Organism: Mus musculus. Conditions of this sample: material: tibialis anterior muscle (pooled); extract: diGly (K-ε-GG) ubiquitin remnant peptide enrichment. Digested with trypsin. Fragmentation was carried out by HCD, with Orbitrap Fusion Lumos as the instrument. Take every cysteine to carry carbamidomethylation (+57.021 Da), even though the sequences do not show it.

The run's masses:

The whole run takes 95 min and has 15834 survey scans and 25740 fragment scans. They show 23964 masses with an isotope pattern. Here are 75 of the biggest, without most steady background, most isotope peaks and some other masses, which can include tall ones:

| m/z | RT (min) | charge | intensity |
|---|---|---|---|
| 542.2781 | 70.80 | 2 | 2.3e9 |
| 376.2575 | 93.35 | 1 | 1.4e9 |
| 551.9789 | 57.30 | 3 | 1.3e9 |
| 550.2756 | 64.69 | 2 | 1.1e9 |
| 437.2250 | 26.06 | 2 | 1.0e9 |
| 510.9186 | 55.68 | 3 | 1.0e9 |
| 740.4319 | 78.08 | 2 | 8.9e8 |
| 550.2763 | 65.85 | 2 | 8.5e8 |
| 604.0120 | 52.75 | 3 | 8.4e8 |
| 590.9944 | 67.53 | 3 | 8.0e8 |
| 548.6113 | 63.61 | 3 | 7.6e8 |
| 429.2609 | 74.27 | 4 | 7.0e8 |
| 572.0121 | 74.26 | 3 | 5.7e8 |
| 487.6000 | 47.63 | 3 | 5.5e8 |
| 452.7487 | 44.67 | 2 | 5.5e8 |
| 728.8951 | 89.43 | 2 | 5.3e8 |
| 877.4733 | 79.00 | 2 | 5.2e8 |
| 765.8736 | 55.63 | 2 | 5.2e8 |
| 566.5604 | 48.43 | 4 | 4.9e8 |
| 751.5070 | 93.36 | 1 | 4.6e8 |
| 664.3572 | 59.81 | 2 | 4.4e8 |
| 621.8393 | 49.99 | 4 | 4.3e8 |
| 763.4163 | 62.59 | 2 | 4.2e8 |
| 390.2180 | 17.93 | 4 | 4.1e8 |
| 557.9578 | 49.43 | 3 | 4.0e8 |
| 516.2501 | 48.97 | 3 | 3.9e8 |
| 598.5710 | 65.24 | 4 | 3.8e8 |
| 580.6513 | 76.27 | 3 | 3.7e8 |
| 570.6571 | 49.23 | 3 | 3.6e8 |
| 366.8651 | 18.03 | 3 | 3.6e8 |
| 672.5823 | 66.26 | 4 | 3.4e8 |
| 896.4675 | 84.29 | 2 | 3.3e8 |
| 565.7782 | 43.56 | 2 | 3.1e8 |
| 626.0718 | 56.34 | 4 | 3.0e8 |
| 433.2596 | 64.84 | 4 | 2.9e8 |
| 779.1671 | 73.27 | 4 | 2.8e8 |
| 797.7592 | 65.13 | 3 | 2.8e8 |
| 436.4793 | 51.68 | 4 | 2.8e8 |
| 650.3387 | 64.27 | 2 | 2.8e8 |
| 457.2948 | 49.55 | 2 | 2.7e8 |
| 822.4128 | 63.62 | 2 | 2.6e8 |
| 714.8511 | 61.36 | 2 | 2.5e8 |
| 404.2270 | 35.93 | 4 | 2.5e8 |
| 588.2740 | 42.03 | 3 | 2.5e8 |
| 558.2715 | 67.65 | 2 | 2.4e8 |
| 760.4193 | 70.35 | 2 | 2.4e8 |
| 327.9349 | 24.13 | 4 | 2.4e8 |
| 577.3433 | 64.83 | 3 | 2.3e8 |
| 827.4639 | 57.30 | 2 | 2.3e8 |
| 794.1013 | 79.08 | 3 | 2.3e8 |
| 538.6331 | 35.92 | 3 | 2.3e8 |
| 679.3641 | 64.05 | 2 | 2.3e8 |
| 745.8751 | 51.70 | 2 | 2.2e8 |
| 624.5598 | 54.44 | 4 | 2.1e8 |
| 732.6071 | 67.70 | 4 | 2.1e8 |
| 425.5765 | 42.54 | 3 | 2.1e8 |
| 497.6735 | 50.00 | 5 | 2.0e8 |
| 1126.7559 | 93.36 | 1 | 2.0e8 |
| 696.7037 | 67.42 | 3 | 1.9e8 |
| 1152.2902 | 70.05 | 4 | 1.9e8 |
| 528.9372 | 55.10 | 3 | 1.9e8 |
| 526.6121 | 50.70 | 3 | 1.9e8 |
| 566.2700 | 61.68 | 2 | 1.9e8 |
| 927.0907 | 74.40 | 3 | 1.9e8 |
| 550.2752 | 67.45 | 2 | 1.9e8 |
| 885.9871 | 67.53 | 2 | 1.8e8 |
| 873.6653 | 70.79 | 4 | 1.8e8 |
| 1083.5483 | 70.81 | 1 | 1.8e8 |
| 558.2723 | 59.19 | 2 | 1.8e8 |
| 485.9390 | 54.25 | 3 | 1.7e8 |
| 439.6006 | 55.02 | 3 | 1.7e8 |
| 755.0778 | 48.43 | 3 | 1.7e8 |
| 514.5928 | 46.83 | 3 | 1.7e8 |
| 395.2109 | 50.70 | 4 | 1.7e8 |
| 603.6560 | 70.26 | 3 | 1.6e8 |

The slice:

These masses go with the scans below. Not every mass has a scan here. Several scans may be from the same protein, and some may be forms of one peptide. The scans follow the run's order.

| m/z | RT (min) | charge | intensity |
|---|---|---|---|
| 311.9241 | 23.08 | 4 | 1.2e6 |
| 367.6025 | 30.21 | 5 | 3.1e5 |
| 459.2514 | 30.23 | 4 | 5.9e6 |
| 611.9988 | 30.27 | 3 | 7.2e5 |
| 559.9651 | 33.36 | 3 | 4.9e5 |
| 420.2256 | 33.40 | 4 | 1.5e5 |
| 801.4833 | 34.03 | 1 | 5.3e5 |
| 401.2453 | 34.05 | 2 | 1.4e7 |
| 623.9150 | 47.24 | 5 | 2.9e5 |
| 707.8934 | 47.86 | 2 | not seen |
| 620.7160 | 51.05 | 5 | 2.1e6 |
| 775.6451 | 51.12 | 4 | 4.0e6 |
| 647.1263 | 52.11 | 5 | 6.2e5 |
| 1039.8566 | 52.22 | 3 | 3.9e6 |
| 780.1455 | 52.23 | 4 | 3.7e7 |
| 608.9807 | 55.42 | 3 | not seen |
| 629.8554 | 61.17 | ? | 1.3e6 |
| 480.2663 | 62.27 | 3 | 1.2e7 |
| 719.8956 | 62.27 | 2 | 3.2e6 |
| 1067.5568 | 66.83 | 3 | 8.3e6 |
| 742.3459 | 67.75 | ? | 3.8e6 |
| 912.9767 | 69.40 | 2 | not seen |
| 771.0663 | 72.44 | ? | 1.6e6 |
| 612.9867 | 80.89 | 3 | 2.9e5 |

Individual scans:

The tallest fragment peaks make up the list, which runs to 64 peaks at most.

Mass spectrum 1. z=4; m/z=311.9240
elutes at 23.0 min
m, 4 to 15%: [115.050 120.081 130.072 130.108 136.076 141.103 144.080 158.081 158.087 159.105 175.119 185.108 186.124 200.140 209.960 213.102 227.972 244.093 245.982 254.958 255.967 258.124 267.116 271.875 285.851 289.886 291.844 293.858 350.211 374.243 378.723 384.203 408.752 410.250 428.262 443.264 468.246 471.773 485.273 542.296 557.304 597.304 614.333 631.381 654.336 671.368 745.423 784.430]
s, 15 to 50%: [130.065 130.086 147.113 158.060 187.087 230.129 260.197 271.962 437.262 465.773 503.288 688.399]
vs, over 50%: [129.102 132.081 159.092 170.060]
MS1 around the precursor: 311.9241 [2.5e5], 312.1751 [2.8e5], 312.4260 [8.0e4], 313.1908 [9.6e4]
Best match: AWGGK[GG]KENLK [65%]; AWGGKK[GG]ENLK [35%]
Localization is not certain.
Peak annotations (top candidate): y1 147.11, y2 260.20, y3 374.24, y4 503.29, y5 631.38, y6^2 437.26, y6^3 291.84, y7^2 465.77, b2 258.12, y1-H2O 129.10, y1-NH3 130.09, y4-H2O 485.27, y6-H2O^2 428.26, a2 230.13, int(GK[GG]KE) 557.30, imm(W) 159.09

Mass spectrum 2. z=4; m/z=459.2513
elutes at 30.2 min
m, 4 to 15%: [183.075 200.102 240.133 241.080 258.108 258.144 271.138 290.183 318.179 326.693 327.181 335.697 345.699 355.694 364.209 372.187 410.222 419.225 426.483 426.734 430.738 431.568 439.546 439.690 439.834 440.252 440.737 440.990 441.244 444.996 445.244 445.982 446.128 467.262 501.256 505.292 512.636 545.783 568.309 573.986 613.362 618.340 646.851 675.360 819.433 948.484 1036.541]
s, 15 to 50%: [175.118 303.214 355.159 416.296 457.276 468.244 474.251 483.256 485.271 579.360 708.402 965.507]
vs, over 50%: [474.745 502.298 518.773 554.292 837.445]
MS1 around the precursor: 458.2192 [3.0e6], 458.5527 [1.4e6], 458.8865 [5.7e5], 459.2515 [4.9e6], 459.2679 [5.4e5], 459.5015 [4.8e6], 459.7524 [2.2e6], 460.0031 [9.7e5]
Best match: KENLK[GG]AAQEEYIKR [99%]
Peak annotations: y1 175.12, y2 303.21, y3 416.30, y4 579.36, y4^2 290.18, y5 708.40, y6 837.45, y6^2 419.23, y7 965.51, y7^2 483.26, y8 1036.54, y8^2 518.77, y9^2 554.29, y10^2 675.36, b2 258.14, b3 372.19, b4 485.27, b5^2 364.21, y5-H2O^2 345.70, y6-H2O 819.43, y6-H2O^2 410.22, y7-NH3 948.48, y7-H2O^2 474.25, y7-NH3^2 474.75, y9-NH3^2 545.78, b2-H2O 240.13, b3-NH3 355.16, b4-H2O 467.26, b4-NH3 468.24, b5-NH3^2 355.69, b7-NH3^2 426.73, a4 457.28, int(AQ) 200.10, int(QE) 258.11, int(AAQ) 271.14

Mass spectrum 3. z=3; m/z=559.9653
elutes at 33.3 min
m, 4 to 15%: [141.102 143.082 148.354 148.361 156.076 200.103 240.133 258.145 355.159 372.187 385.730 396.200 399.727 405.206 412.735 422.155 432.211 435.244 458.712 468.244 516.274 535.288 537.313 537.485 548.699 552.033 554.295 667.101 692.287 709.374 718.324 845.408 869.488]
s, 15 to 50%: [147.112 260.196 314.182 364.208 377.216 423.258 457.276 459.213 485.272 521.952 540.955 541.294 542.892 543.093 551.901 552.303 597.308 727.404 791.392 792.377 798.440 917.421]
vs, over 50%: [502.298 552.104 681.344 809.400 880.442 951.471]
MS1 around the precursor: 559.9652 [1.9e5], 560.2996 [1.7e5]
Against scan 2, the neutral mass is about 156.10 Da lighter. Recurring here: that scan's b2, b3, b4 and b5^2. Shifted by that mass: that scan's y2 to 147.11 (y1 here), y3 to 260.20 (y2 here), y4 to 423.26 (y3 here), y5 to 552.30 (y4 here), y6 to 681.34 (y5 here).
Best match: KENLK[GG]AAQEEYIK [99%]
Peak annotations: y1 147.11, y2 260.20, y3 423.26, y4 552.30, y5 681.34, y6 809.40, y6^2 405.21, y7 880.44, y8 951.47, y9^2 597.31, b2 258.15, b3 372.19, b4 485.27, b5 727.40, b5^2 364.21, b6 798.44, b6^2 399.73, b7 869.49, b7^2 435.24, y6-H2O 791.39, y6-NH3 792.38, y6-H2O^2 396.20, y7-NH3^2 432.21, b2-H2O 240.13, b3-NH3 355.16, b4-NH3 468.24, a4 457.28, precursor-NH3^3 554.30, int(AA) 143.08, int(AQ) 200.10, int(K[GG]A) 314.18, int(EEY) 422.16

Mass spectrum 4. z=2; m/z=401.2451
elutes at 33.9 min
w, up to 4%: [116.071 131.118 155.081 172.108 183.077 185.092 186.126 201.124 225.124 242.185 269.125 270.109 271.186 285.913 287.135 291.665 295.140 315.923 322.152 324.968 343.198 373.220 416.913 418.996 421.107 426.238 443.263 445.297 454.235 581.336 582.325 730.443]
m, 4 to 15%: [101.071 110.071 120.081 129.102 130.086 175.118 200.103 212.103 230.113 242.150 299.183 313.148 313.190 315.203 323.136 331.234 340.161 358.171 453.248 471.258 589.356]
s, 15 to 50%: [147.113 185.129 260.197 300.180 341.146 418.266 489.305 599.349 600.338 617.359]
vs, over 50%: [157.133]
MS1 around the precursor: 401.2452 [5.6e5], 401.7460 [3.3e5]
Best match: ALQASALK [99%]
Peak annotations: y1 147.11, y2 260.20, y3 331.23, y4 418.27, y5 489.31, y6 617.36, y7 730.44, b2 185.13, b3 313.19, b5 471.26, y1-H2O 129.10, y1-NH3 130.09, y2-H2O 242.19, y4-NH3^2 201.12, y6-H2O 599.35, y6-NH3 600.34, y6-H2O^2 300.18, b5-H2O 453.25, b5-NH3 454.24, a2 157.13, a5 443.26, int(QA-CO) 172.11, int(QA) 200.10, int(ASA-H2O) 212.10, int(ASA) 230.11, int(LQ) 242.15, int(QAS-H2O) 269.13, int(QAS) 287.14, int(ASAL) 343.20, int(QASA) 358.17, imm(Q) 101.07

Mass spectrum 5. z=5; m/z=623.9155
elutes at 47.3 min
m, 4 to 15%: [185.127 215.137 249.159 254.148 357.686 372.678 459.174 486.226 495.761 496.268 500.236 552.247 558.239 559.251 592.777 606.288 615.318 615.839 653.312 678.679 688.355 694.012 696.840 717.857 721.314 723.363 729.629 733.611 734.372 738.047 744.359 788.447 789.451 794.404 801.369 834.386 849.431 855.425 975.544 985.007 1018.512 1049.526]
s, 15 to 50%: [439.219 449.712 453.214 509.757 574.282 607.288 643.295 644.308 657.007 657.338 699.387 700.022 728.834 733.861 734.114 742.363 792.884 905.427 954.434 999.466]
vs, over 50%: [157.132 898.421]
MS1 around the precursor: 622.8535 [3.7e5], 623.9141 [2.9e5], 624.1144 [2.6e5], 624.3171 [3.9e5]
Best match: ALSD[Dehydrated]HHVYLEGTLLKPNM[Oxidation]VTPGHACTQK [50%]; ALS[Dehydrated]DHHVYLEGTLLKPNM[Oxidation]VTPGHACTQK [30%]; ALS[Dehydrated]DHHVYLEGTLLKP[Oxidation]NMVTPGHACTQK [5%]
Localization is not certain.
Peak annotations (top candidate): y5 607.29, y6 744.36, y6^2 372.68, y7 801.37, y8 898.42, y8^2 449.71, y9 999.47, y9^2 500.24, y13^2 728.83, y13^3 486.23, y14^2 792.88, y15^2 849.43, y18^2 985.01, y18^3 657.01, y19^2 1049.53, y19^3 700.02, b2 185.13, b6 643.30, b7 742.36, b8 905.43, b8^2 453.21, b9 1018.51, b9^2 509.76, b10^2 574.28, b12^2 653.31, y13-CH4SO^2 696.84, b3-H2O 254.15, b12-H2O^2 644.31, a2 157.13, int(TL) 215.14, int(SD[Dehydrated]HH) 459.17, int(PNM[Oxidation]VT) 559.25, y18^3 iso1 657.34

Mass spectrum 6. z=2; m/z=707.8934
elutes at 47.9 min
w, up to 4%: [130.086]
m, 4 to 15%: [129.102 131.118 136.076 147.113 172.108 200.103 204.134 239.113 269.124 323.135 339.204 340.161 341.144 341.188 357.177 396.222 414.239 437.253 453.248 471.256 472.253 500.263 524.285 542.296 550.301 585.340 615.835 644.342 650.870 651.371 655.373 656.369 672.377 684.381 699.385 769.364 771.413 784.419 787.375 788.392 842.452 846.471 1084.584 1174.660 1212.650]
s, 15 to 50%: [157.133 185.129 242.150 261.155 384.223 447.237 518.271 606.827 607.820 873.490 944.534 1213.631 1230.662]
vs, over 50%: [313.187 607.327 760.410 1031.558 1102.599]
Compared with scan 4, the neutral mass is about 613.30 Da heavier. Recurring here: that scan's b2, b3, b5 and y1. Shifted by that mass: that scan's y2 to 873.49 (y7 here), y3 to 944.53 (y8 here), y4 to 1031.56 (y9 here), y5 to 1102.60 (y10 here), y6 to 1230.66 (y11 here).
Best match: ALQASALK[GG]AWGGK [99%]
Peak annotations: y1 147.11, y2 204.13, y3 261.16, y4 447.24, y5 518.27, y6 760.41, y7 873.49, y7^2 437.25, y8 944.53, y9 1031.56, y10 1102.60, y11 1230.66, y11^2 615.84, y12^2 672.38, b2 185.13, b3 313.19, b4 384.22, b5 471.26, b6 542.30, b7 655.37, y1-H2O 129.10, y1-NH3 130.09, y10-H2O 1084.58, y11-H2O 1212.65, y11-NH3 1213.63, y11-H2O^2 606.83, y11-NH3^2 607.33, b5-H2O 453.25, b6-H2O 524.29, a2 157.13, precursor-NH3^2 699.39, int(QA-CO) 172.11, int(QA) 200.10, int(LQ) 242.15, int(K[GG]AW) 500.26

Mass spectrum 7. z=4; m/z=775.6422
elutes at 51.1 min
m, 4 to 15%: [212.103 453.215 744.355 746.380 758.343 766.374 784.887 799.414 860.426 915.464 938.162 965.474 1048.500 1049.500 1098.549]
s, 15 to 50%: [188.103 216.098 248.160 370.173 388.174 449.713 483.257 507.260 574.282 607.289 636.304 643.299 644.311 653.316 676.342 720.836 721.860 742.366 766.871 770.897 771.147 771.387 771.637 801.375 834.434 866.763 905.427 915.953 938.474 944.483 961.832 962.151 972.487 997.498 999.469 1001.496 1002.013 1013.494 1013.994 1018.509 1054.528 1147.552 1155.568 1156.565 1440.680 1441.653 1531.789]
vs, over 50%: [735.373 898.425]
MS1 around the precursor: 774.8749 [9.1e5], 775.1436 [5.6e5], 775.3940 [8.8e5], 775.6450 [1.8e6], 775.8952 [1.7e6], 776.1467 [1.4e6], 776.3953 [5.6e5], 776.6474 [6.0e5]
Best match: ALSD[Dehydrated]HHVYLEGTLLKPNMVTPGHACTQK [55%]; ALS[Dehydrated]DHHVYLEGTLLKPNMVTPGHACTQK [30%]
Localization is not certain.
Peak annotations (top candidate): y5 607.29, y6 744.36, y7 801.38, y8 898.43, y8^2 449.71, y9 999.47, y10 1098.55, y13 1440.68, y13^2 720.84, y14^2 784.89, y26^3 972.49, b6 643.30, b7 742.37, b8 905.43, b8^2 453.22, b9 1018.51, b10 1147.55, b10^2 574.28, b12^2 653.32, b14 1531.79, b18^2 1001.50, b12-H2O^2 644.31, precursor-H2O^4 771.15, precursor-NH3^4 771.39, int(PN) 212.10, precursor-NH3^4 iso1 771.64

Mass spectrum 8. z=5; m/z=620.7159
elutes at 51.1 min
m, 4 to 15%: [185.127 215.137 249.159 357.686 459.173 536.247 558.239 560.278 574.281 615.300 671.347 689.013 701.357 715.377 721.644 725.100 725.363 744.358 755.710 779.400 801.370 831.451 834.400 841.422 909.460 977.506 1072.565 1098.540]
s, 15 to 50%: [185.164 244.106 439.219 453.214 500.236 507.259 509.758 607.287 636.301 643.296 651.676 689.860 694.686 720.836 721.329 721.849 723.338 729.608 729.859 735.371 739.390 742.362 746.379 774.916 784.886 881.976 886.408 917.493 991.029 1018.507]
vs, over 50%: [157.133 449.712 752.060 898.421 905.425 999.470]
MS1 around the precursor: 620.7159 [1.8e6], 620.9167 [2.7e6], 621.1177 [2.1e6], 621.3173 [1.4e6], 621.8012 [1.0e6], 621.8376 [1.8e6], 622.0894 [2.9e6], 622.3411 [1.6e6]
Best match: ALSD[Dehydrated]HHVYLEGTLLKPNMVTPGHACTQK [55%]; ALS[Dehydrated]DHHVYLEGTLLKPNMVTPGHACTQK [30%]
Localization is not certain.
Peak annotations (top candidate): y4 536.25, y5 607.29, y6 744.36, y7 801.37, y8 898.42, y8^2 449.71, y9 999.47, y9^2 500.24, y10 1098.54, y11^2 615.30, y13^2 720.84, y14^2 784.89, y15^2 841.42, y18^3 651.68, y19^3 694.69, b2 185.13, b6 643.30, b7 742.36, b8 905.43, b8^2 453.21, b9 1018.51, b9^2 509.76, b10^2 574.28, a2 157.13, int(TL) 215.14, int(SD[Dehydrated]HH) 459.17

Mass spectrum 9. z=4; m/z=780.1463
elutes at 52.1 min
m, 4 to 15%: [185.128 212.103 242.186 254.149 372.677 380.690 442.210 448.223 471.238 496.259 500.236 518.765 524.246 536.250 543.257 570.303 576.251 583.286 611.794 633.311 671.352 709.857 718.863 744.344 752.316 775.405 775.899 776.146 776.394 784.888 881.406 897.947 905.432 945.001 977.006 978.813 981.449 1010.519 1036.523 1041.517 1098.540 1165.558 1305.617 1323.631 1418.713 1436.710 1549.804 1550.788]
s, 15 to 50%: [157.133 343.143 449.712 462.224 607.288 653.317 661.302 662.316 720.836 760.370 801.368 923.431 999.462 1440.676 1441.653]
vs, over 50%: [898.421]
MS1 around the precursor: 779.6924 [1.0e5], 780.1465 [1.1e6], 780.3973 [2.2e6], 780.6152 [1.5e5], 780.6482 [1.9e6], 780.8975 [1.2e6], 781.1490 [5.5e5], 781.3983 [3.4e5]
Best match: ALSDHHVYLEGTLLKPNMVTPGHACTQK [99%]
Peak annotations: y4 536.25, y5 607.29, y6 744.34, y6^2 372.68, y7 801.37, y8 898.42, y8^2 449.71, y9 999.46, y9^2 500.24, y10 1098.54, y13 1440.68, y13^2 720.84, y14^2 784.89, y18^2 977.01, y19^2 1041.52, b2 185.13, b5 524.25, b6 661.30, b7 760.37, b7^2 380.69, b8 923.43, b8^2 462.22, b9 1036.52, b9^2 518.77, b10 1165.56, b10^2 583.29, b11^2 611.79, b12 1323.63, b12^2 662.32, b13 1436.71, b13^2 718.86, b14 1549.80, b14^2 775.41, b17^2 945.00, b18^2 1010.52, y8-NH3 881.41, y9-H2O 981.45, b3-H2O 254.15, b8-H2O 905.43, b12-H2O 1305.62, b12-H2O^2 653.32, b13-H2O 1418.71, b13-H2O^2 709.86, a2 157.13, a6 633.31, precursor-NH3^4 775.90, int(PN) 212.10, int(LK) 242.19, int(PNM) 343.14, int(PNMV) 442.21, int(KPNM) 471.24, int(PNMVT) 543.26, precursor-NH3^4 iso1 776.15, precursor-NH3^4 iso2 776.39

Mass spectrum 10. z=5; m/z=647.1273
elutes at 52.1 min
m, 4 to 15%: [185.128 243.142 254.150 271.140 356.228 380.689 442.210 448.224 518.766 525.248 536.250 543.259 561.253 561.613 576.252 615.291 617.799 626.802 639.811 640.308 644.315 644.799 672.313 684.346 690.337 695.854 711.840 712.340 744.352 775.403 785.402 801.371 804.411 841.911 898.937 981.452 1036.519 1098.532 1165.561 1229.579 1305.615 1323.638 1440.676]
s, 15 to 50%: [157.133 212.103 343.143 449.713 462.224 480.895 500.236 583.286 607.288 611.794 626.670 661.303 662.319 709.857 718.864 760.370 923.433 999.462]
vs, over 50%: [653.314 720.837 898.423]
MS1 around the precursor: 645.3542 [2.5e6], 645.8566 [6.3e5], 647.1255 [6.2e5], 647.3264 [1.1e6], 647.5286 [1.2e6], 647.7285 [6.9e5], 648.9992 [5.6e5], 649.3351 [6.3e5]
Against scan 9, this peptide measures about 114.04 Da heavier. Recurring here: scan 9's y7, y8, y8^2, y9, y9^2, y10, y13 and y13^2. Moved by the same mass, divided by the ion's charge: that scan's y14^2 to 841.91.
Best match: ALSDHHVYLEGTLLK[GG]PNMVTPGHACTQK [99%]
Peak annotations: y4 536.25, y5 607.29, y6 744.35, y7 801.37, y8 898.42, y8^2 449.71, y9 999.46, y9^2 500.24, y10 1098.53, y11 1229.58, y11^2 615.29, y12^2 672.31, y13 1440.68, y13^2 720.84, y13^3 480.90, y14^2 841.91, y14^3 561.61, b2 185.13, b6 661.30, b7 760.37, b7^2 380.69, b8 923.43, b8^2 462.22, b9 1036.52, b9^2 518.77, b10 1165.56, b10^2 583.29, b11^2 611.79, b12 1323.64, b12^2 662.32, b13^2 718.86, b14^2 775.40, y9-H2O 981.45, y13-H2O^2 711.84, b3-H2O 254.15, b12-H2O 1305.62, b12-H2O^2 653.31, b13-H2O^2 709.86, a2 157.13, int(PN) 212.10, int(PNM) 343.14, int(LK[GG]) 356.23, int(PNMV) 442.21, int(PNMVT) 543.26, int(PNMVTP) 640.31

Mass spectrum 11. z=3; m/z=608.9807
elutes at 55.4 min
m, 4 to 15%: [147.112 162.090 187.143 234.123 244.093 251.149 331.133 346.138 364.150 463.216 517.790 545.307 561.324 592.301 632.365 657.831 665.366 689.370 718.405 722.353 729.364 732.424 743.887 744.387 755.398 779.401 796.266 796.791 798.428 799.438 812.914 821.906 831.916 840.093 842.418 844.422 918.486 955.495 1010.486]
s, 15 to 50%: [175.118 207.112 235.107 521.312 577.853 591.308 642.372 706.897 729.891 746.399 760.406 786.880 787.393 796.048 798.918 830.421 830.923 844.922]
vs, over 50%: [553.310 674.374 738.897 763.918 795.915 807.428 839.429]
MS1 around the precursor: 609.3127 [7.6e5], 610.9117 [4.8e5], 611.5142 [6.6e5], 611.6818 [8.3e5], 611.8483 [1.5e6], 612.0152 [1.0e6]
Best match: FSNEEIAM[Oxidation]ATVTALRR [90%]
Peak annotations: y1 175.12, y9^2 517.79, y10^2 553.31, y12^2 674.37, y13^2 738.90, y14^2 795.92, y15^2 839.43, b2 235.11, y10-CH4SO^2 521.31, y12-CH4SO^2 642.37, y12-H2O^2 665.37, y13-CH4SO^2 706.90, y13-H2O^2 729.89, y14-CH4SO^2 763.92, y14-NH3^2 787.39, y15-CH4SO^2 807.43, y15-H2O^2 830.42, y15-NH3^2 830.92, a2 207.11, int(NE) 244.09

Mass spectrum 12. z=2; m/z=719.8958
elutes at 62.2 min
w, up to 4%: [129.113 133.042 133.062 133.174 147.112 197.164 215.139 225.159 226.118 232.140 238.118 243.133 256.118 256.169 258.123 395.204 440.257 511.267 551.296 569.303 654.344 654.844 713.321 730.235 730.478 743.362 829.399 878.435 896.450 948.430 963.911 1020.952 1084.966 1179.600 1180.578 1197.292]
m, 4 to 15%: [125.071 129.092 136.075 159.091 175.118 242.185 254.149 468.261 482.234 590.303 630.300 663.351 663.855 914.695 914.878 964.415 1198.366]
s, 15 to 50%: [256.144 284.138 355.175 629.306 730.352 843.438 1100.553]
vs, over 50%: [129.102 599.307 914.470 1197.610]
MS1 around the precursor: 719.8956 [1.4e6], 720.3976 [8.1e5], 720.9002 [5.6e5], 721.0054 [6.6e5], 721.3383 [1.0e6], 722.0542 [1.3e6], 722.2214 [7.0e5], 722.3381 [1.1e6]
Best match: LKPWALTFSYGR [99%]
Peak annotations: y1 175.12, y2 232.14, y3 395.20, y4 482.23, y5 629.31, y6 730.35, y7 843.44, y8 914.47, y9 1100.55, y10 1197.61, y10^2 599.31, y11^2 663.35, b2 242.19, y6-NH3 713.32, y8-H2O 896.45, y10-H2O 1179.60, y10-NH3 1180.58, y10-H2O^2 590.30, y11-H2O^2 654.34, y11-NH3^2 654.84, b2-NH3 225.16, int(LT) 215.14, int(PW-CO) 256.14, int(WA) 258.12, int(PW) 284.14, int(PWA) 355.18, int(PWAL) 468.26, imm(R) 129.11, imm(Y) 136.08, imm(W) 159.09, y11^2 iso1 663.86

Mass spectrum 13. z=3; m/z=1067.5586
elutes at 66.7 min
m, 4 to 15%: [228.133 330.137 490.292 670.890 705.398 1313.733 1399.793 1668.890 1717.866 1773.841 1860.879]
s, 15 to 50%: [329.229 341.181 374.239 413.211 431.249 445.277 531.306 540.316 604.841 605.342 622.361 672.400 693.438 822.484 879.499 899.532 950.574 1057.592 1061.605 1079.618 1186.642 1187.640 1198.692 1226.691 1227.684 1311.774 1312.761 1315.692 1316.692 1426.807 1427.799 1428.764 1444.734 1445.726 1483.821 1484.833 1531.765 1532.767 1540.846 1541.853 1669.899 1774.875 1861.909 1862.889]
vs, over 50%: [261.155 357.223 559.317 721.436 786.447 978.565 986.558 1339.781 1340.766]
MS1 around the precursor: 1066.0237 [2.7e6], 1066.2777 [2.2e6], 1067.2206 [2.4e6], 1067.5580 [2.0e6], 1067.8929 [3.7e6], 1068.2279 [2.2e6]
Best match: RTVPPAVTGVTFLSGGQSEEEASINLNAINK isolated at M+1 [90%]
Peak annotations: y2 261.16, y3 374.24, y4 445.28, y5 559.32, y6 672.40, y7 786.45, y8 899.53, y9 986.56, y10 1057.59, y11 1186.64, y12 1315.69, y13 1444.73, y14 1531.77, y17 1773.84, y18 1860.88, b3 357.22, b6 622.36, b7 721.44, b8 822.48, b9 879.50, b10 978.57, b11 1079.62, b11^2 540.32, b12 1226.69, b13 1339.78, b14 1426.81, b15 1483.82, b16 1540.85, b17 1668.89, b6-NH3 605.34, b9-H2O^2 431.25, b11-H2O 1061.61, b11-H2O^2 531.31, b12-H2O^2 604.84, b14-NH3^2 705.40, a3 329.23, a7 693.44, a10 950.57, a12 1198.69, a13 1311.77, int(IN) 228.13, int(NLNA) 413.21, y11 iso1 1187.64, b12 iso1 1227.68, y12 iso1 1316.69, b14 iso1 1427.80, y13 iso1 1445.73, b15 iso1 1484.83, y14 iso1 1532.77, b16 iso1 1541.85, b17 iso1 1669.90

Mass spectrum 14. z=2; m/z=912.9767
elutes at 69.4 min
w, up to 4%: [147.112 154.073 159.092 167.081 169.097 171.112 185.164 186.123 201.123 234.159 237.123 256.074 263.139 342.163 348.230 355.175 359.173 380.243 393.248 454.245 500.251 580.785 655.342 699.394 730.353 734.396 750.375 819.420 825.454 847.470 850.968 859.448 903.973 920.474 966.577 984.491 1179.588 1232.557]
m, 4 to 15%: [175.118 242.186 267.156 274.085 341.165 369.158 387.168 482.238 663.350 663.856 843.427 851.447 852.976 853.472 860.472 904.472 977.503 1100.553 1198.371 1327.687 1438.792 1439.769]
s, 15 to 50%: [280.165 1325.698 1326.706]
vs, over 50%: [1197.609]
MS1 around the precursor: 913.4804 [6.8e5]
Compared with scan 12, the neutral mass is about 386.16 Da heavier. The peaks in common include scan 12's y1, y4, y6, y7, y9, y10 and y11^2.
Best match: CP[Oxidation]LLKPWALTFSYGR [90%]
Peak annotations: y1 175.12, y4 482.24, y6 730.35, y7 843.43, y9 1100.55, y10 1197.61, y11 1325.70, y11^2 663.35, y12 1438.79, b2 274.09, b3 387.17, b4 500.25, y10-H2O 1179.59, b2-H2O 256.07, b3-H2O 369.16, b11-NH3 1326.71, b11-NH3^2 663.86, a3 359.17, precursor-H2O^2 903.97, precursor-NH3^2 904.47, int(LK) 242.19, int(PWA) 355.18, imm(W) 159.09

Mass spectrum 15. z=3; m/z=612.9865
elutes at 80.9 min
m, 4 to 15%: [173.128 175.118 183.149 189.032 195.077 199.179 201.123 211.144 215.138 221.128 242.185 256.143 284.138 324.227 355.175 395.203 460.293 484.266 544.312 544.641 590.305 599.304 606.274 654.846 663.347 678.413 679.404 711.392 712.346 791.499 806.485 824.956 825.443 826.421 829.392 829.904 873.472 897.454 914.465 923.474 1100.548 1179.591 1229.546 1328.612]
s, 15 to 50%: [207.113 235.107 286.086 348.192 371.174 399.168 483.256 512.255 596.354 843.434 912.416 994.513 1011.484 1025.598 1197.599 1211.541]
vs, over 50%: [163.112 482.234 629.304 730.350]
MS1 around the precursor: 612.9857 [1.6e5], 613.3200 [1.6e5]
Relative to scan 14, this peptide measures about 12.00 Da heavier. The peaks in common include that scan's y1, y4, y6, y7, y9, y10 and y11^2. Shifted by that mass: that scan's b2 to 286.09, b3 to 399.17, b4 to 512.26.
Best match: [Formyl]-CPLLKPWALTFSYGR [90%]
Peak annotations: y1 175.12, y3 395.20, y4 482.23, y5 629.30, y6 730.35, y7 843.43, y8 914.47, y9 1100.55, y10 1197.60, y10^2 599.30, y11^2 663.35, y14^2 824.96, b1 189.03, b2 286.09, b3 399.17, b4 512.26, b7 923.47, b8 994.51, y10-H2O 1179.59, a3 371.17, int(PL-CO) 183.15, int(FS-CO) 207.11, int(PL) 211.14, int(LT) 215.14, int(FS) 235.11, int(LK) 242.19, int(PW-CO) 256.14, int(PW) 284.14, int(PLL) 324.23, int(PWA) 355.18

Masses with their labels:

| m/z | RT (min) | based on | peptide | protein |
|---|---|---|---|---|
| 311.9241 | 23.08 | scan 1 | AWGGK[GG]KENLK (site uncertain) | Aldoa |
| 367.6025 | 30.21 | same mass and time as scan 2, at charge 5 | KENLK[GG]AAQEEYIKR | Aldoa |
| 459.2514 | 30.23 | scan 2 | KENLK[GG]AAQEEYIKR | Aldoa |
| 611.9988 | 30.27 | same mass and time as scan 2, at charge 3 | KENLK[GG]AAQEEYIKR | Aldoa |
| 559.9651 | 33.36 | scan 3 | KENLK[GG]AAQEEYIK | Aldoa |
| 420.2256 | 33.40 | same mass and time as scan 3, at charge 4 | KENLK[GG]AAQEEYIK | Aldoa |
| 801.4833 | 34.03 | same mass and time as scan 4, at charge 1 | ALQASALK | Aldoa |
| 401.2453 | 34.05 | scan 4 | ALQASALK | Aldoa |
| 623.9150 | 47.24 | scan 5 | ALSD[Dehydrated]HHVYLEGTLLKPNM[Oxidation]VTPGHACTQK (site uncertain) | Aldoa |
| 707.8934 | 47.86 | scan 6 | ALQASALK[GG]AWGGK | Aldoa |
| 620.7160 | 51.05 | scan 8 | ALSD[Dehydrated]HHVYLEGTLLKPNMVTPGHACTQK (site uncertain) | Aldoa |
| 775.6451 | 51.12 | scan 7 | ALSD[Dehydrated]HHVYLEGTLLKPNMVTPGHACTQK (site uncertain) | Aldoa |
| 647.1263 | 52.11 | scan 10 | ALSDHHVYLEGTLLK[GG]PNMVTPGHACTQK | Aldoa |
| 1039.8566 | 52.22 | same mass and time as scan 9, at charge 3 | ALSDHHVYLEGTLLKPNMVTPGHACTQK | Aldoa |
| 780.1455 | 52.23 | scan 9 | ALSDHHVYLEGTLLKPNMVTPGHACTQK | Aldoa |
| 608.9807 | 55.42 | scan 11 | FSNEEIAM[Oxidation]ATVTALRR | Aldoa |
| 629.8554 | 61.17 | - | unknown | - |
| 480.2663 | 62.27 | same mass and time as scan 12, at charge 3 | LKPWALTFSYGR | Aldoa |
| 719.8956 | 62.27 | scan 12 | LKPWALTFSYGR | Aldoa |
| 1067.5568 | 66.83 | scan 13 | RTVPPAVTGVTFLSGGQSEEEASINLNAINK isolated at M+1 | Aldoa |
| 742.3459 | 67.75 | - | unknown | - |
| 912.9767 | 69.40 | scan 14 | CP[Oxidation]LLKPWALTFSYGR | Aldoa |
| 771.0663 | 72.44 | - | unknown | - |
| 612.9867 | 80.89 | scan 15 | [Formyl]-CPLLKPWALTFSYGR | Aldoa |

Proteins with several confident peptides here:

- Scans 1, 2, 3, 4, 5, 6, 7, 8, 9, 10, 11, 12, 13, 14 and 15: 10 peptides of Fructose-bisphosphate aldolase A (Aldoa, P05064). These scans cover residues 216-331 of its 364 residues.